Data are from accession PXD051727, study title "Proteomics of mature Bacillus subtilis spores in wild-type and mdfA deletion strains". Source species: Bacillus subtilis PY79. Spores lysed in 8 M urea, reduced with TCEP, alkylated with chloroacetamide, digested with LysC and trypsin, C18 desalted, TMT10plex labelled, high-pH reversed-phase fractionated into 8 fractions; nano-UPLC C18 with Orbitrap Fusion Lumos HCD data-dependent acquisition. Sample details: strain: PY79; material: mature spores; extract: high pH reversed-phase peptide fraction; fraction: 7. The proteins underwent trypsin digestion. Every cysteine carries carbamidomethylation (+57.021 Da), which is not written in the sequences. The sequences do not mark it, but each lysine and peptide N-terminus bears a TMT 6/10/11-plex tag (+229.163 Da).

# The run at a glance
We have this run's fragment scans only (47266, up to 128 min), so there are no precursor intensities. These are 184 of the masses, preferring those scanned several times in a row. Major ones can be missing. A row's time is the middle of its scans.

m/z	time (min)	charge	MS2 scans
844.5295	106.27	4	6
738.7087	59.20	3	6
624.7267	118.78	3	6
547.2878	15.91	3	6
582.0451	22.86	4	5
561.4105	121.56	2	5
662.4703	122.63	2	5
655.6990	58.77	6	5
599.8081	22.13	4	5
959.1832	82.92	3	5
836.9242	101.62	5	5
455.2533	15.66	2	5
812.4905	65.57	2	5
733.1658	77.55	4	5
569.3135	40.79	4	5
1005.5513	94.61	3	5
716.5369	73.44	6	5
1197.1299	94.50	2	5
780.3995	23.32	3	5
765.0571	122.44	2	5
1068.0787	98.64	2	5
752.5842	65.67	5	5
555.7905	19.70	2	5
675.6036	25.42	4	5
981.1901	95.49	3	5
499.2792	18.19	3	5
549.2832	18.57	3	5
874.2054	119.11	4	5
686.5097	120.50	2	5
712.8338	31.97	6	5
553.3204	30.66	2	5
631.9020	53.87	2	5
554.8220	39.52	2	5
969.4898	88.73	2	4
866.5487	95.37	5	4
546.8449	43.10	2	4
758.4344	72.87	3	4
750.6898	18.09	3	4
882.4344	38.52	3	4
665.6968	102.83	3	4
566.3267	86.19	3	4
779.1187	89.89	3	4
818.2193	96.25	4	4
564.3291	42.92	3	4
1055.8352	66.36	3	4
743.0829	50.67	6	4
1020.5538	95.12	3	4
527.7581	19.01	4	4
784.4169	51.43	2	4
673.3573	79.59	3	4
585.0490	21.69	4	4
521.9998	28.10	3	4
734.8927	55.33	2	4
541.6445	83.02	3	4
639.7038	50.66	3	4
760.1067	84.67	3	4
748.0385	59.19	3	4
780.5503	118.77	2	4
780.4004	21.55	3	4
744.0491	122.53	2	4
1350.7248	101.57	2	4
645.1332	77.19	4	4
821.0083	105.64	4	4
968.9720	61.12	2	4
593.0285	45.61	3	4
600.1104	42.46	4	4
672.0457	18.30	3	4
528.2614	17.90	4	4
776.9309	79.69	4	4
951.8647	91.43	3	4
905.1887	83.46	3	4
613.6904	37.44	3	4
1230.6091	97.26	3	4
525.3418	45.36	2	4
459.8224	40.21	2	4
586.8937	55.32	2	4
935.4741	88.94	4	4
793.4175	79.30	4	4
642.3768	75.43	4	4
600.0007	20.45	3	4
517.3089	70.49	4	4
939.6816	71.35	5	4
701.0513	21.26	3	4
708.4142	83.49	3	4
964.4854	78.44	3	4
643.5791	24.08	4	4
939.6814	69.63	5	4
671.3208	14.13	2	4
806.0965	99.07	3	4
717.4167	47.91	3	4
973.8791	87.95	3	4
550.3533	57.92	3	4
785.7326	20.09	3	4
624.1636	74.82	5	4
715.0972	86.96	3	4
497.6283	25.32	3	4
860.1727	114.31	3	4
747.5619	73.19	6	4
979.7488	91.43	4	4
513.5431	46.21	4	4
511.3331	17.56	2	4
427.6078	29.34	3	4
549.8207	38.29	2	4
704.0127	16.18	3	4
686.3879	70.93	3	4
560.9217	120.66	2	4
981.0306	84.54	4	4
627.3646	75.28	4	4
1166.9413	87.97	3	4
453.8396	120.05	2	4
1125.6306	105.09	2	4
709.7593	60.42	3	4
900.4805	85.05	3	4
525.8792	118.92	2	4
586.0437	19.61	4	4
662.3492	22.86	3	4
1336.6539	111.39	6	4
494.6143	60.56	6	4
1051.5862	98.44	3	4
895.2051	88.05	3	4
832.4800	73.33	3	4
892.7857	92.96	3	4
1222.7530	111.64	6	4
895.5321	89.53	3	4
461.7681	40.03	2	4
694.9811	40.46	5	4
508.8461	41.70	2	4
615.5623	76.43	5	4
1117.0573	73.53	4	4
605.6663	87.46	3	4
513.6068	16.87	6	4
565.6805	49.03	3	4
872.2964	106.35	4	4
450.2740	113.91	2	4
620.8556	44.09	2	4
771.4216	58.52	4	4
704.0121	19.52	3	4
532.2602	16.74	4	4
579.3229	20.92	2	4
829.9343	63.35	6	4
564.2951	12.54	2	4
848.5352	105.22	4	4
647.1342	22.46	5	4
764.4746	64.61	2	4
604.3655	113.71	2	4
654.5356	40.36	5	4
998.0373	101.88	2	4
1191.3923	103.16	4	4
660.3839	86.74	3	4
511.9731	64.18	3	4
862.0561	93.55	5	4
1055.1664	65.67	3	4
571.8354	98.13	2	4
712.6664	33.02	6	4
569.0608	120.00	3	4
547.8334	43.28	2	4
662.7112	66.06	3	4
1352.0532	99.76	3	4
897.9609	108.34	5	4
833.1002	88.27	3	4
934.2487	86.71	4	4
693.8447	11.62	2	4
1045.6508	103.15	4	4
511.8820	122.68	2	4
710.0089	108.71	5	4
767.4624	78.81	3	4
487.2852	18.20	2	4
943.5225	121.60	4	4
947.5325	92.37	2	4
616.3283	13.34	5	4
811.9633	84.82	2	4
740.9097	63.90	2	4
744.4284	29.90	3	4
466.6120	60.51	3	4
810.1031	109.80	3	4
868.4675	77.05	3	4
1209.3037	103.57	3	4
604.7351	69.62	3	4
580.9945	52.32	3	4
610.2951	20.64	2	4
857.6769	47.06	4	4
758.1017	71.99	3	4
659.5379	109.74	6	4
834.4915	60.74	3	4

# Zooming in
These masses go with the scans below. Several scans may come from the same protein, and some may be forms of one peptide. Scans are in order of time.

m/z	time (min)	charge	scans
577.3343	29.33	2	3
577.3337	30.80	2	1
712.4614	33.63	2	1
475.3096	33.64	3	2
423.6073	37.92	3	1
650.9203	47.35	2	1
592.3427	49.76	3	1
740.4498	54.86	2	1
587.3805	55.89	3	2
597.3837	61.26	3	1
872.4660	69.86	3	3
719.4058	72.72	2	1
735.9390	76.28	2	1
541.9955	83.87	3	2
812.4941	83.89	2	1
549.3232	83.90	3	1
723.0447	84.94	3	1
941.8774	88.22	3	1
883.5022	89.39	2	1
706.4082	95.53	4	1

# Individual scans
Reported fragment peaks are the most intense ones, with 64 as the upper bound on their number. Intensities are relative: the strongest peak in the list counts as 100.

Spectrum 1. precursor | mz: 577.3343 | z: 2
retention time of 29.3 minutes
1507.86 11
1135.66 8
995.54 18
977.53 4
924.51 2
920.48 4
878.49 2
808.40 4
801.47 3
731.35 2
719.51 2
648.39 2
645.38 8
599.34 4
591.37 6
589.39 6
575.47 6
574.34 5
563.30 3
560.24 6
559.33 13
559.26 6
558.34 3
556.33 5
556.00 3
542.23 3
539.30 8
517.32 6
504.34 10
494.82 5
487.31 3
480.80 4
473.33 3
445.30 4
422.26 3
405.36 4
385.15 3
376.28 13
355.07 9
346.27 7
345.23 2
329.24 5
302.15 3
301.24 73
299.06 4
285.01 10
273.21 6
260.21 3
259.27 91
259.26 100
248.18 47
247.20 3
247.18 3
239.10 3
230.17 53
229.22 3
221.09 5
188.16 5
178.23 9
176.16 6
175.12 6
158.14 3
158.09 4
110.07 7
Labelled peaks: 376.28 -> y(1)+ +K, 504.34 -> y(3)+ +AG, 591.37 -> y(4)+ +S, 648.39 -> y(5)+ +G, 563.30 -> b(3)+ +EFG, 487.31 -> y(3)-NH3+, 574.34 -> y(4)-NH3+, 230.17 -> intact tag
Hits:
- EFGSAGK (confidence 50%)
- none of these (confidence 50%)
From: 6-phospho-5-dehydro-2-deoxy-D-gluconate aldolase (iolJ, P42420), if the peptide is right

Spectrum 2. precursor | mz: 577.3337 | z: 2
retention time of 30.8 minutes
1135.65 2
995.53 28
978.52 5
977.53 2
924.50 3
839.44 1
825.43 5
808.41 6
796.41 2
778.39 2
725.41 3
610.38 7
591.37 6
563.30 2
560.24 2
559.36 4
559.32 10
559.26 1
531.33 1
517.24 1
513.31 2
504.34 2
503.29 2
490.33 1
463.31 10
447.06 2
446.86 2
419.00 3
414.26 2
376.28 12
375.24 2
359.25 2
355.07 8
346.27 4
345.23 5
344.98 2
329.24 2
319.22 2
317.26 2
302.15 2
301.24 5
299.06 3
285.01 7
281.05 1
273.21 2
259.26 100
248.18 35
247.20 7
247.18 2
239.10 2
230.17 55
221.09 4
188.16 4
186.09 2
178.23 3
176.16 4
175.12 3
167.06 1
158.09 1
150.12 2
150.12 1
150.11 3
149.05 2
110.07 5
Labelled peaks: no assignments
Hits: none found

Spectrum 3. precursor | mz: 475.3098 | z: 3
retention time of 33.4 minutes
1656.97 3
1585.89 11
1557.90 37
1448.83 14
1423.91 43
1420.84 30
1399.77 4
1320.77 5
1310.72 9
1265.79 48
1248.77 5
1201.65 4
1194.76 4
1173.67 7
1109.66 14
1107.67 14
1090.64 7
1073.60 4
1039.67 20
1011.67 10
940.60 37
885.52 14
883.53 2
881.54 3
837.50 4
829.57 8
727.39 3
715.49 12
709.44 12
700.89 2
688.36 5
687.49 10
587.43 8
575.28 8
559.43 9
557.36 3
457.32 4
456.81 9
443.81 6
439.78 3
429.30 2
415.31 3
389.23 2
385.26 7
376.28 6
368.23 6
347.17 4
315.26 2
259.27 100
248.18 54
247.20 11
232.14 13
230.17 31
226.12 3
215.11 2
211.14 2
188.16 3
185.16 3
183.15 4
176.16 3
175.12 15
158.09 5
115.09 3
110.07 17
Labelled peaks: 175.12 -> y(1)+ +R, 385.26 -> y(3)+ +PI, 709.44 -> y(6)+ +PQV, 837.50 -> y(7)+ +Q, 587.43 -> b(1)+ +K, 715.49 -> b(2)+ +Q, 940.60 -> b(4)+ +PQ, 1039.67 -> b(5)+ +V, 158.09 -> y(1)-NH3+, 368.23 -> y(3)-NH3+, 559.43 -> a(1)+, 687.49 -> a(2)+, 1011.67 -> a(5)+, 1423.91 -> p+, 230.17 -> intact tag
Hits:
- KQPQVPIR (confidence 99%)
From: Uncharacterized protein YtfP (ytfP, Q795R8)

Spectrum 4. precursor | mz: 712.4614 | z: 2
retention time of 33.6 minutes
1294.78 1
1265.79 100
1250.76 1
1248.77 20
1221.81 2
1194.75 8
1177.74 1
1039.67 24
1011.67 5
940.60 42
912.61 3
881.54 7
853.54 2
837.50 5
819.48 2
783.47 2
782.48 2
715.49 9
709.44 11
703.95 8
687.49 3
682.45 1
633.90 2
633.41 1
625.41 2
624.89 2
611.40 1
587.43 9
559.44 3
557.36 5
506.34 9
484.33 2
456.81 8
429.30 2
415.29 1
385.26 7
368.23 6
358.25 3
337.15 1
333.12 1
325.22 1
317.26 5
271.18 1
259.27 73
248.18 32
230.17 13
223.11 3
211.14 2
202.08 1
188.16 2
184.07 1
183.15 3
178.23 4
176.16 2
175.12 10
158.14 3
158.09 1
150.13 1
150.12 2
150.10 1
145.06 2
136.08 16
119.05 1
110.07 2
The same neutral mass as scan 3, in a different charge state and at about the same time. The peaks in common include scan 3's b(1)+, b(2)+, b(4)+, b(5)+, y(1)+, y(3)+, y(6)+ and y(7)+.
Labelled peaks: 175.12 -> y(1)+ +R, 385.26 -> y(3)+ +PI, 484.33 -> y(4)+ +V, 709.44 -> y(6)+ +PQ, 837.50 -> y(7)+ +Q, 587.43 -> b(1)+ +K, 715.49 -> b(2)+ +Q, 940.60 -> b(4)+ +PQ, 1039.67 -> b(5)+ +V, 625.41 -> b(7)++ +PI, 158.09 -> y(1)-NH3+, 271.18 -> y(2)-NH3+, 368.23 -> y(3)-NH3+, 559.44 -> a(1)+, 687.49 -> a(2)+, 912.61 -> a(4)+, 1011.67 -> a(5)+, 703.95 -> p-NH3++, 230.17 -> intact tag
Hits:
- KQPQVPIR (confidence 99%)
From: Uncharacterized protein YtfP (ytfP, Q795R8)

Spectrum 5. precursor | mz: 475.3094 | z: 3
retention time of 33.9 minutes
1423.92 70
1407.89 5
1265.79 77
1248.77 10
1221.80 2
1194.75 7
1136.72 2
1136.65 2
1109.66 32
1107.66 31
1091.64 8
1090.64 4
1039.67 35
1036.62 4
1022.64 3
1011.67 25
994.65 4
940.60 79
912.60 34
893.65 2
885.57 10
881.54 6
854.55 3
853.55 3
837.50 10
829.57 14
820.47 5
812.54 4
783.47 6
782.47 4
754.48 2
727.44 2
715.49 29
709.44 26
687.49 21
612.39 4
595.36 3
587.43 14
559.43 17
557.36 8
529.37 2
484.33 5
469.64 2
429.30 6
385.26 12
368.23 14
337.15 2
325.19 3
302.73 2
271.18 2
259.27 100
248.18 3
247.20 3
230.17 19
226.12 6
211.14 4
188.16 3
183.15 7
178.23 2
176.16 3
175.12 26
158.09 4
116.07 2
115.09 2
Same precursor as scan 3. Shared peaks include that scan's b(1)+, b(2)+, b(4)+, b(5)+, y(1)+, y(3)+, y(6)+ and y(7)+.
Labelled peaks: 175.12 -> y(1)+ +R, 385.26 -> y(3)+ +PI, 484.33 -> y(4)+ +V, 612.39 -> y(5)+ +Q, 709.44 -> y(6)+ +P, 837.50 -> y(7)+ +Q, 587.43 -> b(1)+ +K, 715.49 -> b(2)+ +Q, 812.54 -> b(3)+ +P, 940.60 -> b(4)+ +Q, 1039.67 -> b(5)+ +V, 1136.72 -> b(6)+ +P, 158.09 -> y(1)-NH3+, 271.18 -> y(2)-NH3+, 368.23 -> y(3)-NH3+, 595.36 -> y(5)-NH3+, 820.47 -> y(7)-NH3+, 1022.64 -> b(5)-NH3+, 559.43 -> a(1)+, 687.49 -> a(2)+, 912.60 -> a(4)+, 469.64 -> p-NH3+++, 1423.92 -> p+, 325.19 -> int PQV, 230.17 -> intact tag
Hits:
- KQPQVPIR (confidence 99%)
From: Uncharacterized protein YtfP (ytfP, Q795R8)

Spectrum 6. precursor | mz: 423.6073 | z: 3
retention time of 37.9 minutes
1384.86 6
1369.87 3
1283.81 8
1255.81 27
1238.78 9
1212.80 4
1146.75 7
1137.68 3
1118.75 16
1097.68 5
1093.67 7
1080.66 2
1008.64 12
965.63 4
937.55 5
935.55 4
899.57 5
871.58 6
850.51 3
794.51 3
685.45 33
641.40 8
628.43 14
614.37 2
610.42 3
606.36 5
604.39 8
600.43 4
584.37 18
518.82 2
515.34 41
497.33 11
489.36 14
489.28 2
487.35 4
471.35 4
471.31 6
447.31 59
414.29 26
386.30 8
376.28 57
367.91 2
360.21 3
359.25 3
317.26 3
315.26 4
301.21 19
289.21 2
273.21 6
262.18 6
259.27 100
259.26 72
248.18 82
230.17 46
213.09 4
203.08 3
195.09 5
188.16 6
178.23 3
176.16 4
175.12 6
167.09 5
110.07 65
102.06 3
Labelled peaks: 376.28 -> y(1)+ +K, 447.31 -> y(2)+ +A, 584.37 -> y(3)+ +H, 641.40 -> y(4)+ +G, 301.21 -> b(1)+ +A, 414.29 -> b(2)+ +I, 515.34 -> b(3)+ +T, 628.43 -> b(4)+ +L, 685.45 -> b(5)+ +G, 359.25 -> y(1)-NH3+, 497.33 -> b(3)-H2O+, 610.42 -> b(4)-H2O+, 273.21 -> a(1)+, 386.30 -> a(2)+, 487.35 -> a(3)+, 600.43 -> a(4)+, 167.09 -> int GH-CO, 195.09 -> int GH, 110.07 -> immonium H, 230.17 -> intact tag
Hits:
- AITLGHAK (confidence 99%)
From: 6-phospho-5-dehydro-2-deoxy-D-gluconate aldolase (iolJ, P42420)

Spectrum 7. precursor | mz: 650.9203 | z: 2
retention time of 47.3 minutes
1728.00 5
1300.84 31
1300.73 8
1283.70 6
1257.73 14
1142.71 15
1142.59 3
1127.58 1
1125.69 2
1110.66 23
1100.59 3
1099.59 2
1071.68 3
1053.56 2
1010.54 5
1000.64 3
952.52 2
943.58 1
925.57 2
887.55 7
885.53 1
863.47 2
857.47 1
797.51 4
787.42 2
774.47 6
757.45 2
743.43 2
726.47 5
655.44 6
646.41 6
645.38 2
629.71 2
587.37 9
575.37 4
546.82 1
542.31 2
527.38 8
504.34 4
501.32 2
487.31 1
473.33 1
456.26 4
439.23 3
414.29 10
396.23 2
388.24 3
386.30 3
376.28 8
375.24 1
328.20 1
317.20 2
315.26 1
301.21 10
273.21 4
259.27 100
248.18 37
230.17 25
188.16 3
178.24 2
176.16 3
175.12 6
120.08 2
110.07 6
Labelled peaks: 376.28 -> y(1)+ +K, 504.34 -> y(2)+ +Q, 575.37 -> y(3)+ +A, 646.41 -> y(4)+ +A, 774.47 -> y(5)+ +Q, 887.55 -> y(6)+ +L, 1000.64 -> y(7)+ +I, 301.21 -> b(1)+ +A, 414.29 -> b(2)+ +I, 527.38 -> b(3)+ +L, 655.44 -> b(4)+ +Q, 726.47 -> b(5)+ +A, 797.51 -> b(6)+ +A, 925.57 -> b(7)+ +Q, 487.31 -> y(2)-NH3+, 757.45 -> y(5)-NH3+, 273.21 -> a(1)+, 386.30 -> a(2)+, 1300.84 -> p+, 230.17 -> intact tag
Hits:
- AILQAAQK (confidence 99%)
From: 6-phospho-5-dehydro-2-deoxy-D-gluconate aldolase (iolJ, P42420)

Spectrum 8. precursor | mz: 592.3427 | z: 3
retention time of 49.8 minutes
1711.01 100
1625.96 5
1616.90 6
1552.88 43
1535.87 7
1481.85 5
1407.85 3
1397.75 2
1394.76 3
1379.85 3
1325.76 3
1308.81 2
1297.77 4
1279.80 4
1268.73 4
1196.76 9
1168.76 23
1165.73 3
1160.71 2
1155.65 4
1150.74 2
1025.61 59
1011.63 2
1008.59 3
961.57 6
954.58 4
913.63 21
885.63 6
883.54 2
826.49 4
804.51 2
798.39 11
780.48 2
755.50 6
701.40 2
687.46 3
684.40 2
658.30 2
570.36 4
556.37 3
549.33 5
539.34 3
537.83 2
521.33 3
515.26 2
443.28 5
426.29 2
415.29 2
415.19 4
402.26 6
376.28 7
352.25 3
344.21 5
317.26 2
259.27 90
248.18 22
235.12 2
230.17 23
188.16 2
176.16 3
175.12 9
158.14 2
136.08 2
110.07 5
Labelled peaks: 175.12 -> y(1)+ +R, 344.21 -> b(1)+ +N, 443.28 -> b(2)+ +V, 556.37 -> b(3)+ +L, 913.63 -> b(4)+ +K, 1196.76 -> b(6)+ +PW, 415.19 -> y(3)-NH3+, 515.26 -> y(4)-CH4SO+, 798.39 -> y(6)-CH4SO+, 1155.65 -> y(7)-CH4SO+, 1268.73 -> y(8)-CH4SO+, 539.34 -> b(3)-NH3+, 1279.80 -> b(7)-CH4SO+, 1407.85 -> b(8)-CH4SO+, 415.29 -> a(2)+, 885.63 -> a(4)+, 1168.76 -> a(6)+, 230.17 -> intact tag
Hits:
- NVLKPWM(+15.99)QER (confidence 90%)
From: Uncharacterized protein YtfP (ytfP, Q795R8)

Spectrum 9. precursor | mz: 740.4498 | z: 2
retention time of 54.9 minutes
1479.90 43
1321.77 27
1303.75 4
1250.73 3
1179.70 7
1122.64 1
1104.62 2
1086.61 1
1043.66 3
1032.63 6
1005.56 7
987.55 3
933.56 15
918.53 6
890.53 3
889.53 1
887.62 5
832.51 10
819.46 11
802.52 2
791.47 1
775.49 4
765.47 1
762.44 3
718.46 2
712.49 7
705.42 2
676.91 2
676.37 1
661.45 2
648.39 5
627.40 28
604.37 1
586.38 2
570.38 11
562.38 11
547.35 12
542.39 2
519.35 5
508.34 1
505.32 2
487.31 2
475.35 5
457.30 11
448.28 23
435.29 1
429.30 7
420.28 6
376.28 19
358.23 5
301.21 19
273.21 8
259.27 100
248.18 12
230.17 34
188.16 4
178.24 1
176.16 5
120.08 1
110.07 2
Labelled peaks: 376.28 -> y(1)+ +K, 475.35 -> y(2)+ +V, 562.38 -> y(3)+ +S, 661.45 -> y(4)+ +V, 718.46 -> y(5)+ +G, 775.49 -> y(6)+ +G, 832.51 -> y(7)+ +G, 933.56 -> y(8)+ +T, 1032.63 -> y(9)+ +V, 1179.70 -> y(10)+ +F, 301.21 -> b(1)+ +A, 448.28 -> b(2)+ +F, 547.35 -> b(3)+ +V, 648.39 -> b(4)+ +T, 705.42 -> b(5)+ +G, 762.44 -> b(6)+ +G, 819.46 -> b(7)+ +G, 918.53 -> b(8)+ +V, 1005.56 -> b(9)+ +S, 1104.62 -> b(10)+ +V, 987.55 -> b(9)-H2O+, 1086.61 -> b(10)-H2O+, 273.21 -> a(1)+, 420.28 -> a(2)+, 519.35 -> a(3)+, 791.47 -> a(7)+, 890.53 -> a(8)+, 1479.90 -> p+, 120.08 -> immonium F, 230.17 -> intact tag
Hits:
- AFVTGGGVSVK (confidence 99%)
From: Uncharacterized protein YtfP (ytfP, Q795R8)

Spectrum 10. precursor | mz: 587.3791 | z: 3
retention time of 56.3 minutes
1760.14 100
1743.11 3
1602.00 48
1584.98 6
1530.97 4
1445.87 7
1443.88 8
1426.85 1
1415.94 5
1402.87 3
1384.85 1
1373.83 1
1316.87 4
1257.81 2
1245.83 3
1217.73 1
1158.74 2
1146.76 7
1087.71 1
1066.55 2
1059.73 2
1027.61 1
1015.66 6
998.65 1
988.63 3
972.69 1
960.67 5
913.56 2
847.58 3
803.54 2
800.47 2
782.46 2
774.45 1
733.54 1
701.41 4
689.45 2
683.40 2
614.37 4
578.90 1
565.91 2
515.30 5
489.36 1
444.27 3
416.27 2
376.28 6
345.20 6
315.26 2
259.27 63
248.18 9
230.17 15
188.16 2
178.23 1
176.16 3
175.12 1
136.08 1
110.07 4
Labelled peaks: 376.28 -> y(1)+ +K, 733.54 -> y(2)+ +K, 847.58 -> y(3)+ +N, 960.67 -> y(4)+ +L, 1059.73 -> y(5)+ +V, 1146.76 -> y(6)+ +S, 1245.83 -> y(7)+ +V, 1316.87 -> y(8)+ +A, 1415.94 -> y(9)+ +V, 345.20 -> b(1)+ +D, 444.27 -> b(2)+ +V, 515.30 -> b(3)+ +A, 614.37 -> b(4)+ +V, 701.41 -> b(5)+ +S, 800.47 -> b(6)+ +V, 913.56 -> b(7)+ +L, 1027.61 -> b(8)+ +N, 1384.85 -> b(9)+ +K, 683.40 -> b(5)-H2O+, 782.46 -> b(6)-H2O+, 416.27 -> a(2)+, 1760.14 -> p+, 230.17 -> intact tag
Hits:
- DVAVSVLNKK (confidence 99%)
From: Uncharacterized protein YtfP (ytfP, Q795R8)

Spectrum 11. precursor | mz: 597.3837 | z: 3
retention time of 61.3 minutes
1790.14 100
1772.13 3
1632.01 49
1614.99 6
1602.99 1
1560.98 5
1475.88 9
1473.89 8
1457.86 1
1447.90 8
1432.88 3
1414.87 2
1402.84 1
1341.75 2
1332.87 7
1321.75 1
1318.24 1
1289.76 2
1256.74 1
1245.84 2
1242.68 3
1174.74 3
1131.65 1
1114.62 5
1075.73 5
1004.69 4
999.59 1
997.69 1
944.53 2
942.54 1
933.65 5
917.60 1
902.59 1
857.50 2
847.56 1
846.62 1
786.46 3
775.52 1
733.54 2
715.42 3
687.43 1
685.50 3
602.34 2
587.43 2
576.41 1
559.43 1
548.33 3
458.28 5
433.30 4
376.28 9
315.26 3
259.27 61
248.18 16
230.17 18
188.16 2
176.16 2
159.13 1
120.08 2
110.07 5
Labelled peaks: 376.28 -> y(1)+ +K, 733.54 -> y(2)+ +K, 846.62 -> y(3)+ +L, 933.65 -> y(4)+ +S, 1004.69 -> y(5)+ +A, 1075.73 -> y(6)+ +A, 1245.84 -> y(8)+ +GL, 1332.87 -> y(9)+ +S, 1447.90 -> y(10)+ +D, 458.28 -> b(2)+ +ID, 602.34 -> b(4)+ +SG, 715.42 -> b(5)+ +L, 786.46 -> b(6)+ +A, 857.50 -> b(7)+ +A, 944.53 -> b(8)+ +S, 1414.87 -> b(10)+ +LK, 315.26 -> a(1)+, 687.43 -> a(5)+, 1790.14 -> p+, 230.17 -> intact tag
Hits:
- IDSGLAASLKK (confidence 99%)
From: Transcription-repair-coupling factor (mfd, P37474)

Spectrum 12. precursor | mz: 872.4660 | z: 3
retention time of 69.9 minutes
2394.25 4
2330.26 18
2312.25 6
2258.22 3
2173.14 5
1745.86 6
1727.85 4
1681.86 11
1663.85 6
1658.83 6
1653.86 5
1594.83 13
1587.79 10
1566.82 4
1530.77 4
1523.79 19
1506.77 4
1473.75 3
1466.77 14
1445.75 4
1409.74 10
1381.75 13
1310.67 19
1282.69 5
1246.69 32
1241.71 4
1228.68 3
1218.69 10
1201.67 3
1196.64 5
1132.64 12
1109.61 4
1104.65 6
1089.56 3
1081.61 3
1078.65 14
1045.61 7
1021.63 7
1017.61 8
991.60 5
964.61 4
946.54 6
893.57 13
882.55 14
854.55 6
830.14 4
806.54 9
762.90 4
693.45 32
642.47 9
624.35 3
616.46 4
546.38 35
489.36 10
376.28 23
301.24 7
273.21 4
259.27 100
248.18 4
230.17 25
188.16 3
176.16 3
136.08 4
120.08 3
Labelled peaks: 376.28 -> y(1)+ +K, 489.36 -> y(2)+ +L, 546.38 -> y(3)+ +G, 693.45 -> y(4)+ +F, 806.54 -> y(5)+ +L, 893.57 -> y(6)+ +S, 964.61 -> y(7)+ +A, 1021.63 -> y(8)+ +G, 1078.65 -> y(9)+ +G, 1241.71 -> y(10)+ +Y, 1109.61 -> b(5)-CH4SO+, 1196.64 -> b(6)-CH4SO+, 1473.75 -> b(8)-CH4SO+, 1530.77 -> b(9)-CH4SO+, 1587.79 -> b(10)-CH4SO+, 1658.83 -> b(11)-CH4SO+, 1745.86 -> b(12)-CH4SO+, 120.08 -> immonium F, 136.08 -> immonium Y, 230.17 -> intact tag
Hits:
- M(+15.99)KM(+15.99)EYSNYGGASLFGLK (confidence 99%)
From: Phosphate acyltransferase (plsX, P71018)

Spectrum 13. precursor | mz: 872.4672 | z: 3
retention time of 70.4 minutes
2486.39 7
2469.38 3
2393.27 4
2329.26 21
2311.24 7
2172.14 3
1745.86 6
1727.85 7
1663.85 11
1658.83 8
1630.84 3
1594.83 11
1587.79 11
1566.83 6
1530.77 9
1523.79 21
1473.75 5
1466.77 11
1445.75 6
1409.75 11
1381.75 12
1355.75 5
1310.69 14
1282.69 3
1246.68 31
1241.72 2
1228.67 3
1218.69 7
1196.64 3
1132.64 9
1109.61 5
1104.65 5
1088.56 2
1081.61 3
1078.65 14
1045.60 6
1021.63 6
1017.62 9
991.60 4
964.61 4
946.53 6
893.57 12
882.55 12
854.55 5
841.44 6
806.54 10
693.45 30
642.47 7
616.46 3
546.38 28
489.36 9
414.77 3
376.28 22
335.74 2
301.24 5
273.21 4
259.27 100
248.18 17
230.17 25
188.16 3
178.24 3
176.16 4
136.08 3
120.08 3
The same precursor as scan 12. Shared peaks include scan 12's y(3)+, y(4)+, y(5)+, y(6)+, y(7)+, y(8)+, y(9)+ and y(10)+.
Labelled peaks: 376.28 -> y(1)+ +K, 489.36 -> y(2)+ +L, 546.38 -> y(3)+ +G, 693.45 -> y(4)+ +F, 806.54 -> y(5)+ +L, 893.57 -> y(6)+ +S, 964.61 -> y(7)+ +A, 1021.63 -> y(8)+ +G, 1078.65 -> y(9)+ +G, 1241.72 -> y(10)+ +Y, 1355.75 -> y(11)+ +N, 1109.61 -> b(5)-CH4SO+, 1196.64 -> b(6)-CH4SO+, 1310.69 -> b(7)-CH4SO+, 1473.75 -> b(8)-CH4SO+, 1530.77 -> b(9)-CH4SO+, 1587.79 -> b(10)-CH4SO+, 1658.83 -> b(11)-CH4SO+, 1745.86 -> b(12)-CH4SO+, 120.08 -> immonium F, 136.08 -> immonium Y, 230.17 -> intact tag
Hits:
- M(+15.99)KM(+15.99)EYSNYGGASLFGLK (confidence 99%)
From: Phosphate acyltransferase (plsX, P71018)

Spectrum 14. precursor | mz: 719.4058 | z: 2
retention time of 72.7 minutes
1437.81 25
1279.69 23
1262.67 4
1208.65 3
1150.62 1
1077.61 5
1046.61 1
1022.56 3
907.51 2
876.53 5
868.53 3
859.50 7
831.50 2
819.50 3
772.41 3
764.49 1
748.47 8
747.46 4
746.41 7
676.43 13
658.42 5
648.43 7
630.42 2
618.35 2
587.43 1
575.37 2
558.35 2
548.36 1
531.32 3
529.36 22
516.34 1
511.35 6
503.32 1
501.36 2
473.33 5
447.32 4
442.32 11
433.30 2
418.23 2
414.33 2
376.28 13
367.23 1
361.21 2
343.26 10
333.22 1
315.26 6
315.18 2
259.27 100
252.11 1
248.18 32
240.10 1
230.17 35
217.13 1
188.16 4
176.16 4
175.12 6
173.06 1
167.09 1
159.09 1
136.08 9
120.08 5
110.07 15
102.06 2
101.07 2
Labelled peaks: 175.12 -> y(1)+ +R, 907.51 -> y(7)+, 1077.61 -> y(9)+ +GL, 361.21 -> b(1)+ +M, 418.23 -> b(2)+ +G, 531.32 -> b(3)+ +L, 618.35 -> b(4)+ +S, 746.41 -> b(5)+ +Q, 859.50 -> b(6)+ +L, 1022.56 -> b(7)+ +Y, 1150.62 -> b(8)+ +Q, 333.22 -> a(1)+, 503.32 -> a(3)+, 831.50 -> a(6)+, 1437.81 -> p+, 101.07 -> immonium Q, 136.08 -> immonium Y, 230.17 -> intact tag
Hits:
- MGLSQLYQLR (confidence 90%)
From: Transcription-repair-coupling factor (mfd, P37474)

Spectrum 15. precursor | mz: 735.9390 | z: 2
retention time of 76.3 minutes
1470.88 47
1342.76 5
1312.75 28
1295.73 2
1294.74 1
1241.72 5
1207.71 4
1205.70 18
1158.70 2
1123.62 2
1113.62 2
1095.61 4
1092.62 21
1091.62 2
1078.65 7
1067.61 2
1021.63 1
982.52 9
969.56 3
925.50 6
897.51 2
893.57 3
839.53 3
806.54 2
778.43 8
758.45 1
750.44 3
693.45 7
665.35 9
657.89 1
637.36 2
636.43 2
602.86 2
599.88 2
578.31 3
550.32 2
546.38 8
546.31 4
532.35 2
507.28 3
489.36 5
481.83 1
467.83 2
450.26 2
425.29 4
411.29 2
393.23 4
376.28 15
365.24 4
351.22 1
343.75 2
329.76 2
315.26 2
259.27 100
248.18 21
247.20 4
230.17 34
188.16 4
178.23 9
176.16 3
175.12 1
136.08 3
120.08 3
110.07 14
Relative to scan 12, the neutral mass is about 1144.51 Da lighter. Recurring here: scan 12's y(1)+, y(2)+, y(3)+, y(4)+, y(5)+, y(6)+, y(8)+ and y(9)+.
Labelled peaks: 376.28 -> y(1)+ +K, 489.36 -> y(2)+ +L, 546.38 -> y(3)+ +G, 693.45 -> y(4)+ +F, 806.54 -> y(5)+ +L, 893.57 -> y(6)+ +S, 1021.63 -> y(8)+ +GA, 1078.65 -> y(9)+ +G, 393.23 -> b(1)+ +Y, 450.26 -> b(2)+ +G, 507.28 -> b(3)+ +G, 578.31 -> b(4)+ +A, 665.35 -> b(5)+ +S, 778.43 -> b(6)+ +L, 925.50 -> b(7)+ +F, 982.52 -> b(8)+ +G, 1095.61 -> b(9)+ +L, 365.24 -> a(1)+, 550.32 -> a(4)+, 637.36 -> a(5)+, 750.44 -> a(6)+, 897.51 -> a(7)+, 1067.61 -> a(9)+, 1470.88 -> p+, 120.08 -> immonium F, 136.08 -> immonium Y, 230.17 -> intact tag
Hits:
- YGGASLFGLK (confidence 99%)
From: Phosphate acyltransferase (plsX, P71018)

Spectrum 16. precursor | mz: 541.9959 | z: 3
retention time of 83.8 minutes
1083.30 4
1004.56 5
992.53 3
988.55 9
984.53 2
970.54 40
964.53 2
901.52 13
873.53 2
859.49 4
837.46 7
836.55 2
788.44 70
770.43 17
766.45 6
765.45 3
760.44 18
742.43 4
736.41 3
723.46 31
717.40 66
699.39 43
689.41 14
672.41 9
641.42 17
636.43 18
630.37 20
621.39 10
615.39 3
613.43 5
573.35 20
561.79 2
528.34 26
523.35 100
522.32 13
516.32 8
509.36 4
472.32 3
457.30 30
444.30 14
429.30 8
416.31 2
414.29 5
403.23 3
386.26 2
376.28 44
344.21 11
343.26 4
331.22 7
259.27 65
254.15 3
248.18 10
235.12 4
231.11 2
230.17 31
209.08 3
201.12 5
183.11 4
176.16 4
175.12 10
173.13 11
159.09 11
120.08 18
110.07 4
Labelled peaks: 376.28 -> y(1)+ +K, 523.35 -> y(2)+ +F, 636.43 -> y(3)+ +I, 723.46 -> y(4)+ +S, 836.55 -> y(5)+ +L, 331.22 -> b(1)+ +T, 444.30 -> b(2)+ +L, 573.35 -> b(3)+ +E, 630.37 -> b(4)+ +G, 717.40 -> b(5)+ +S, 788.44 -> b(6)+ +A, 901.52 -> b(7)+ +L, 988.55 -> b(8)+ +S, 699.39 -> b(5)-H2O+, 770.43 -> b(6)-H2O+, 970.54 -> b(8)-H2O+, 416.31 -> a(2)+, 689.41 -> a(5)+, 760.44 -> a(6)+, 873.53 -> a(7)+, 173.13 -> int LS-CO, 183.11 -> int LS-H2O, 201.12 -> int LS, 120.08 -> immonium F, 230.17 -> intact tag
Hits:
- TLEGSALSIFK (confidence 99%)
From: Phosphate acyltransferase (plsX, P71018)
Probable co-eluting peptide: NLPPNWGVLLDR/3 at m/z 541.64, with 175.12 -> y(1)+, 403.23 -> y(3)+, 457.30 -> b(2)+, 516.32 -> y(4)+, 615.39 -> y(5)+, 672.41 -> y(6)+, 765.45 -> b(5)+

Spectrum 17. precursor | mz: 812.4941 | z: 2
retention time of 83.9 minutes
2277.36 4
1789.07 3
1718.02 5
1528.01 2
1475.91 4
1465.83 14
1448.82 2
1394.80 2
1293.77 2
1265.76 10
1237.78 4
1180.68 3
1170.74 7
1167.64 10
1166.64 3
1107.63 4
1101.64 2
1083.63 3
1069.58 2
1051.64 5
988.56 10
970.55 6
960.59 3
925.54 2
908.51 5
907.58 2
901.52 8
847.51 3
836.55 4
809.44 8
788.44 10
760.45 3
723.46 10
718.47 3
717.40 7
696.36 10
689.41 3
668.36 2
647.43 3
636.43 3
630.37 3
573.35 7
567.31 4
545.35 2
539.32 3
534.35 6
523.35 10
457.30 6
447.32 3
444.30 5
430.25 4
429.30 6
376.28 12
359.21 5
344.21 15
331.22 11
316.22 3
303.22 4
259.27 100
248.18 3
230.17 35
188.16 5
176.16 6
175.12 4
The same neutral mass as scan 16, in a different charge state and at about the same time. The peaks in common include scan 16's b(6)+, b(7)+, b(8)+, y(1)+, y(2)+, y(3)+, y(4)+ and y(5)+.
Labelled peaks: 376.28 -> y(1)+ +K, 523.35 -> y(2)+ +F, 636.43 -> y(3)+ +I, 723.46 -> y(4)+ +S, 836.55 -> y(5)+ +L, 907.58 -> y(6)+ +A, 1051.64 -> y(8)+ +GS, 1180.68 -> y(9)+ +E, 1293.77 -> y(10)+ +L, 331.22 -> b(1)+ +T, 444.30 -> b(2)+ +L, 573.35 -> b(3)+ +E, 630.37 -> b(4)+ +G, 717.40 -> b(5)+ +S, 788.44 -> b(6)+ +A, 901.52 -> b(7)+ +L, 988.56 -> b(8)+ +S, 1101.64 -> b(9)+ +I, 970.55 -> b(8)-H2O+, 1083.63 -> b(9)-H2O+, 303.22 -> a(1)+, 545.35 -> a(3)+, 689.41 -> a(5)+, 760.45 -> a(6)+, 230.17 -> intact tag
Hits:
- TLEGSALSIFK (confidence 90%)
From: Phosphate acyltransferase (plsX, P71018)

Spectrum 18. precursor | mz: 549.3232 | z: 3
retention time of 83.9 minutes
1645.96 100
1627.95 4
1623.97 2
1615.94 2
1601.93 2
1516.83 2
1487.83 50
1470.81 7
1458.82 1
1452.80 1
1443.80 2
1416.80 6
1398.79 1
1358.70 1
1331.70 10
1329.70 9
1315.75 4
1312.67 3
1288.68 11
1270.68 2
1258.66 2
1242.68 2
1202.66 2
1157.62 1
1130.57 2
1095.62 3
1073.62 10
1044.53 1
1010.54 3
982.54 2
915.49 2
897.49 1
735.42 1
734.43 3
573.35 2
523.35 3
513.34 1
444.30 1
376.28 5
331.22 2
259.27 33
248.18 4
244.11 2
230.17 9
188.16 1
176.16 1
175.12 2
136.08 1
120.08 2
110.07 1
Labelled peaks: no assignments
Hits: no peptide assigned

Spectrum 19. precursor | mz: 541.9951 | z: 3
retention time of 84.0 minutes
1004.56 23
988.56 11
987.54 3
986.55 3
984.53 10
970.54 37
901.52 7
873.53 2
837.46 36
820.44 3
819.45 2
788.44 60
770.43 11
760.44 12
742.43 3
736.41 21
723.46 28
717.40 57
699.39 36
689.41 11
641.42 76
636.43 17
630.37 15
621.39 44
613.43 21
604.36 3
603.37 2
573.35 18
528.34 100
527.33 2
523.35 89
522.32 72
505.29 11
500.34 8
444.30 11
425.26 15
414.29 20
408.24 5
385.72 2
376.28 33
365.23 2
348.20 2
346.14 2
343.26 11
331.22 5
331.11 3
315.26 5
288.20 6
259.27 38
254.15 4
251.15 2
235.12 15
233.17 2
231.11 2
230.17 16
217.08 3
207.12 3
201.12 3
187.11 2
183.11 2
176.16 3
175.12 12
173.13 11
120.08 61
The same precursor as scan 16 and at about the same time. Recurring here: that scan's b(5)+, b(6)+, b(7)+, b(8)+, y(1)+, y(2)+, y(3)+ and y(4)+.
Labelled peaks: 376.28 -> y(1)+ +K, 523.35 -> y(2)+ +F, 636.43 -> y(3)+ +I, 723.46 -> y(4)+ +S, 331.22 -> b(1)+ +T, 444.30 -> b(2)+ +L, 573.35 -> b(3)+ +E, 630.37 -> b(4)+ +G, 717.40 -> b(5)+ +S, 788.44 -> b(6)+ +A, 901.52 -> b(7)+ +L, 988.56 -> b(8)+ +S, 699.39 -> b(5)-H2O+, 770.43 -> b(6)-H2O+, 970.54 -> b(8)-H2O+, 689.41 -> a(5)+, 760.44 -> a(6)+, 873.53 -> a(7)+, 173.13 -> int LS-CO, 183.11 -> int LS-H2O, 201.12 -> int LS, 120.08 -> immonium F, 230.17 -> intact tag
Hits:
- TLEGSALSIFK (confidence 99%)
From: Phosphate acyltransferase (plsX, P71018)

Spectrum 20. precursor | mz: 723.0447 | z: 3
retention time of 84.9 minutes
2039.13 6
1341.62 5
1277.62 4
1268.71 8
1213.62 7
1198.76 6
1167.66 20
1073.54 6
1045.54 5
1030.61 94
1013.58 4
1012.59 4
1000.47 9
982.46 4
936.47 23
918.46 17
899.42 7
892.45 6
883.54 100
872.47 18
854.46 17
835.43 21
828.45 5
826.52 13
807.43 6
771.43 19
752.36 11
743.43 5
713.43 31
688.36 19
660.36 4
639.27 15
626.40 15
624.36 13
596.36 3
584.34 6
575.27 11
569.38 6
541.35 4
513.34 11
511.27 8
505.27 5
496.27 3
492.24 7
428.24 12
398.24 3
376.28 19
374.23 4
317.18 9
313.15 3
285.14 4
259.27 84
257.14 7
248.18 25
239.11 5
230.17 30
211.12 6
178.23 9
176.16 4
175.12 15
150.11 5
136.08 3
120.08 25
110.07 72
Labelled peaks: 175.12 -> y(1)+ +R, 569.38 -> y(5)+, 626.40 -> y(6)+ +G, 713.43 -> y(7)+ +S, 826.52 -> y(8)+ +L, 883.54 -> y(9)+ +G, 1030.61 -> y(10)+ +F, 1167.66 -> y(11)+ +H, 584.34 -> y(11)++, 1268.71 -> y(12)+ +T, 492.24 -> b(2)+ +M(+15.99)D, 639.27 -> b(3)+ +M(+15.99), 752.36 -> b(4)+ +L, 899.42 -> b(5)+ +F, 1000.47 -> b(6)+ +T, 1341.62 -> b(9)+ +HFG, 1012.59 -> y(10)-H2O+, 1013.58 -> y(10)-NH3+, 428.24 -> b(2)-CH4SO+, 575.27 -> b(3)-CH4SO+, 688.36 -> b(4)-CH4SO+, 835.43 -> b(5)-CH4SO+, 936.47 -> b(6)-CH4SO+, 982.46 -> b(6)-H2O+, 1073.54 -> b(7)-CH4SO+, 1277.62 -> b(9)-CH4SO+, 211.12 -> int TH-CO, 239.11 -> int TH, 257.14 -> int HF-CO, 285.14 -> int HF, 313.15 -> int SGPA, 110.07 -> immonium H, 120.08 -> immonium F, 230.17 -> intact tag
Hits:
- M(+15.99)DM(+15.99)LFTHFGLSGPAILR (confidence 99%)
From: Uncharacterized protein YtfP (ytfP, Q795R8)

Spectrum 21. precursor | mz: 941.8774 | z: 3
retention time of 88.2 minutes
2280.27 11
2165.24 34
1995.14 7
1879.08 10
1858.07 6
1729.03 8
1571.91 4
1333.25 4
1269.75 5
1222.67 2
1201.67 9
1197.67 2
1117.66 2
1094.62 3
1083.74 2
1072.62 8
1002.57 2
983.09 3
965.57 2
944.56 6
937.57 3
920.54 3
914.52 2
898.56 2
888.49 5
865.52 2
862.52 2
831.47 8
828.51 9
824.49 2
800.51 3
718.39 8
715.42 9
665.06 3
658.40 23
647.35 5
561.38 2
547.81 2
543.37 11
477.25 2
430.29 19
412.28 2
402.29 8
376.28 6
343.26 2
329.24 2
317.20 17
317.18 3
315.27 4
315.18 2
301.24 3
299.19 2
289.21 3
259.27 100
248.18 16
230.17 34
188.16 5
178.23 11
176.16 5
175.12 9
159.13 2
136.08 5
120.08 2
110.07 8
Labelled peaks: 175.12 -> y(1)+ +R, 477.25 -> y(5)+, 647.35 -> y(7)+ +GL, 718.39 -> y(8)+ +A, 831.47 -> y(9)+ +L, 944.56 -> y(10)+ +L, 1072.62 -> y(11)+ +Q, 1201.67 -> y(12)+ +E, 1729.03 -> y(15)+ +GLK, 1858.07 -> y(16)+ +E, 1995.14 -> y(17)+ +H, 2165.24 -> y(19)+ +GL, 2280.27 -> y(20)+ +N(+0.98), 317.20 -> b(1)+ +S, 430.29 -> b(2)+ +I, 543.37 -> b(3)+ +I, 658.40 -> b(4)+ +N(+0.98), 715.42 -> b(5)+ +G, 828.51 -> b(6)+ +L, 965.57 -> b(7)+ +H, 1094.62 -> b(8)+ +E, 547.81 -> b(8)++, 1879.08 -> b(13)+, 315.18 -> y(3)-H2O+, 920.54 -> y(16)-H2O++, 412.28 -> b(2)-H2O+, 289.21 -> a(1)+, 402.29 -> a(2)+, 800.51 -> a(6)+, 937.57 -> a(7)+, 110.07 -> immonium H, 230.17 -> intact tag
Hits:
- SIIN(+0.98)GLHEGLKEQLLAGLSGSAR picked at isotope +1 (confidence 90%)
From: Transcription-repair-coupling factor (mfd, P37474)

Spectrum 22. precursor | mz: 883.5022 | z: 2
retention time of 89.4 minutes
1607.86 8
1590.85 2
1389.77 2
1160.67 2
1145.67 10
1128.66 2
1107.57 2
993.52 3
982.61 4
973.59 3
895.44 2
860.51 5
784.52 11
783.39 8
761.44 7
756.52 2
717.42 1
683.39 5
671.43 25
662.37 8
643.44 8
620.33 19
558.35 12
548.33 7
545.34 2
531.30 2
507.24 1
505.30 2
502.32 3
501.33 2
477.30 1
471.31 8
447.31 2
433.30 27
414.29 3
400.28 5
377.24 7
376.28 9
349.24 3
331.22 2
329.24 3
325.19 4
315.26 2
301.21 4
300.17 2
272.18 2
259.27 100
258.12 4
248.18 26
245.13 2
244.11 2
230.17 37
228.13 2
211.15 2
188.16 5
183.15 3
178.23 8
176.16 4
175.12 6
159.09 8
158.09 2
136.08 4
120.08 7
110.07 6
Labelled peaks: 175.12 -> y(1)+ +R, 545.34 -> y(5)+, 982.61 -> y(9)+, 1145.67 -> y(10)+ +Y, 377.24 -> b(1)+ +F, 505.30 -> b(2)+ +Q, 620.33 -> b(3)+ +D, 783.39 -> b(4)+ +Y, 993.52 -> b(6)+ +PI, 1107.57 -> b(7)+ +N, 158.09 -> y(1)-NH3+, 245.13 -> y(2)-NH3+, 349.24 -> a(1)+, 477.30 -> a(2)+, 120.08 -> immonium F, 136.08 -> immonium Y, 230.17 -> intact tag
Hits:
- FQDYPINIGLLSR picked at isotope +1 (confidence 99%)
From: Transcription-repair-coupling factor (mfd, P37474)

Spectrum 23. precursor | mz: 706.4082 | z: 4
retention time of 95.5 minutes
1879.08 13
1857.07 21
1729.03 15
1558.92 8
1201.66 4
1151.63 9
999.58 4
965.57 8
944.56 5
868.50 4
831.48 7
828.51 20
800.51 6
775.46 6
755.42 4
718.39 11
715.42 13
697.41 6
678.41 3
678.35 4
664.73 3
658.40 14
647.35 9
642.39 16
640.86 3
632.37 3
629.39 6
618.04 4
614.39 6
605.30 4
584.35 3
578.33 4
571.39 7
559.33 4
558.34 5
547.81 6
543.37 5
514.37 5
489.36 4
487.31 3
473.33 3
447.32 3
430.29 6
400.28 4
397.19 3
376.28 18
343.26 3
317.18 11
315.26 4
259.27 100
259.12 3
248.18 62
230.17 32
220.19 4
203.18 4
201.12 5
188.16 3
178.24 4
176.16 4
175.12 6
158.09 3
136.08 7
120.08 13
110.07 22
Labelled peaks: 175.12 -> y(1)+ +R, 647.35 -> y(7)+, 718.39 -> y(8)+ +A, 831.48 -> y(9)+ +L, 944.56 -> y(10)+ +L, 1201.66 -> y(12)+ +EQ, 1558.92 -> y(13)+ +K, 1729.03 -> y(15)+ +GL, 430.29 -> b(2)+ +SI, 543.37 -> b(3)+ +I, 658.40 -> b(4)+ +N(+0.98), 715.42 -> b(5)+ +G, 828.51 -> b(6)+ +L, 965.57 -> b(7)+ +H, 547.81 -> b(8)++ +E, 1151.63 -> b(9)+ +G, 584.35 -> b(12)+++ +LKE, 1879.08 -> b(13)+ +Q, 664.73 -> b(14)+++ +L, 158.09 -> y(1)-NH3+, 697.41 -> b(5)-H2O+, 800.51 -> a(6)+, 110.07 -> immonium H, 230.17 -> intact tag
Hits:
- SIIN(+0.98)GLHEGLKEQLLAGLSGSAR (confidence 99%)
From: Transcription-repair-coupling factor (mfd, P37474)

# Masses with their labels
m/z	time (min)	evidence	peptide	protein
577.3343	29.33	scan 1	EFGSAGK (uncertain)	iolJ, if the peptide is right
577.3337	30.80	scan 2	unknown	-
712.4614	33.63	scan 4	KQPQVPIR	ytfP
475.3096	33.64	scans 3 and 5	KQPQVPIR	ytfP
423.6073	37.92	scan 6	AITLGHAK	iolJ
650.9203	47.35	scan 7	AILQAAQK	iolJ
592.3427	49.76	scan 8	NVLKPWM(+15.99)QER	ytfP
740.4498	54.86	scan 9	AFVTGGGVSVK	ytfP
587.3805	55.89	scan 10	DVAVSVLNKK	ytfP
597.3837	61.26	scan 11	IDSGLAASLKK	mfd
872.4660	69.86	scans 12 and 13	M(+15.99)KM(+15.99)EYSNYGGASLFGLK	plsX
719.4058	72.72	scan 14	MGLSQLYQLR	mfd
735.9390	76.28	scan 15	YGGASLFGLK	plsX
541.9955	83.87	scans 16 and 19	TLEGSALSIFK	plsX
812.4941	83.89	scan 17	TLEGSALSIFK	plsX
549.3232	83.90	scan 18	unknown	-
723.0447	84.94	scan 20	M(+15.99)DM(+15.99)LFTHFGLSGPAILR	ytfP
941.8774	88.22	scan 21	SIIN(+0.98)GLHEGLKEQLLAGLSGSAR picked at isotope +1	mfd
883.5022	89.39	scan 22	FQDYPINIGLLSR picked at isotope +1	mfd
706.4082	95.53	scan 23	SIIN(+0.98)GLHEGLKEQLLAGLSGSAR	mfd

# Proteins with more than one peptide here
- Scans 3, 4, 5, 8, 9, 10 and 20: 5 peptides of Uncharacterized protein YtfP (ytfP, Q795R8). These scans cover residues 218-227, 236-252, 263-270, 300-309 and 357-367 of its 420 residues.
- Scans 6 and 7: 2 peptides of 6-phospho-5-dehydro-2-deoxy-D-gluconate aldolase (iolJ, P42420). These scans cover residues 33-40 and 221-228 of its 290 residues. Scan 1 may belong here too.
- Scans 11, 14, 21, 22 and 23: 4 peptides of Transcription-repair-coupling factor (mfd, P37474). These scans cover residues 16-38, 243-253, 696-708 and 914-923 of its 1177 residues.
- Scans 12, 13, 15, 16, 17 and 19: 3 peptides of Phosphate acyltransferase (plsX, P71018). These scans cover residues 234-244 and 272-288 of its 333 residues.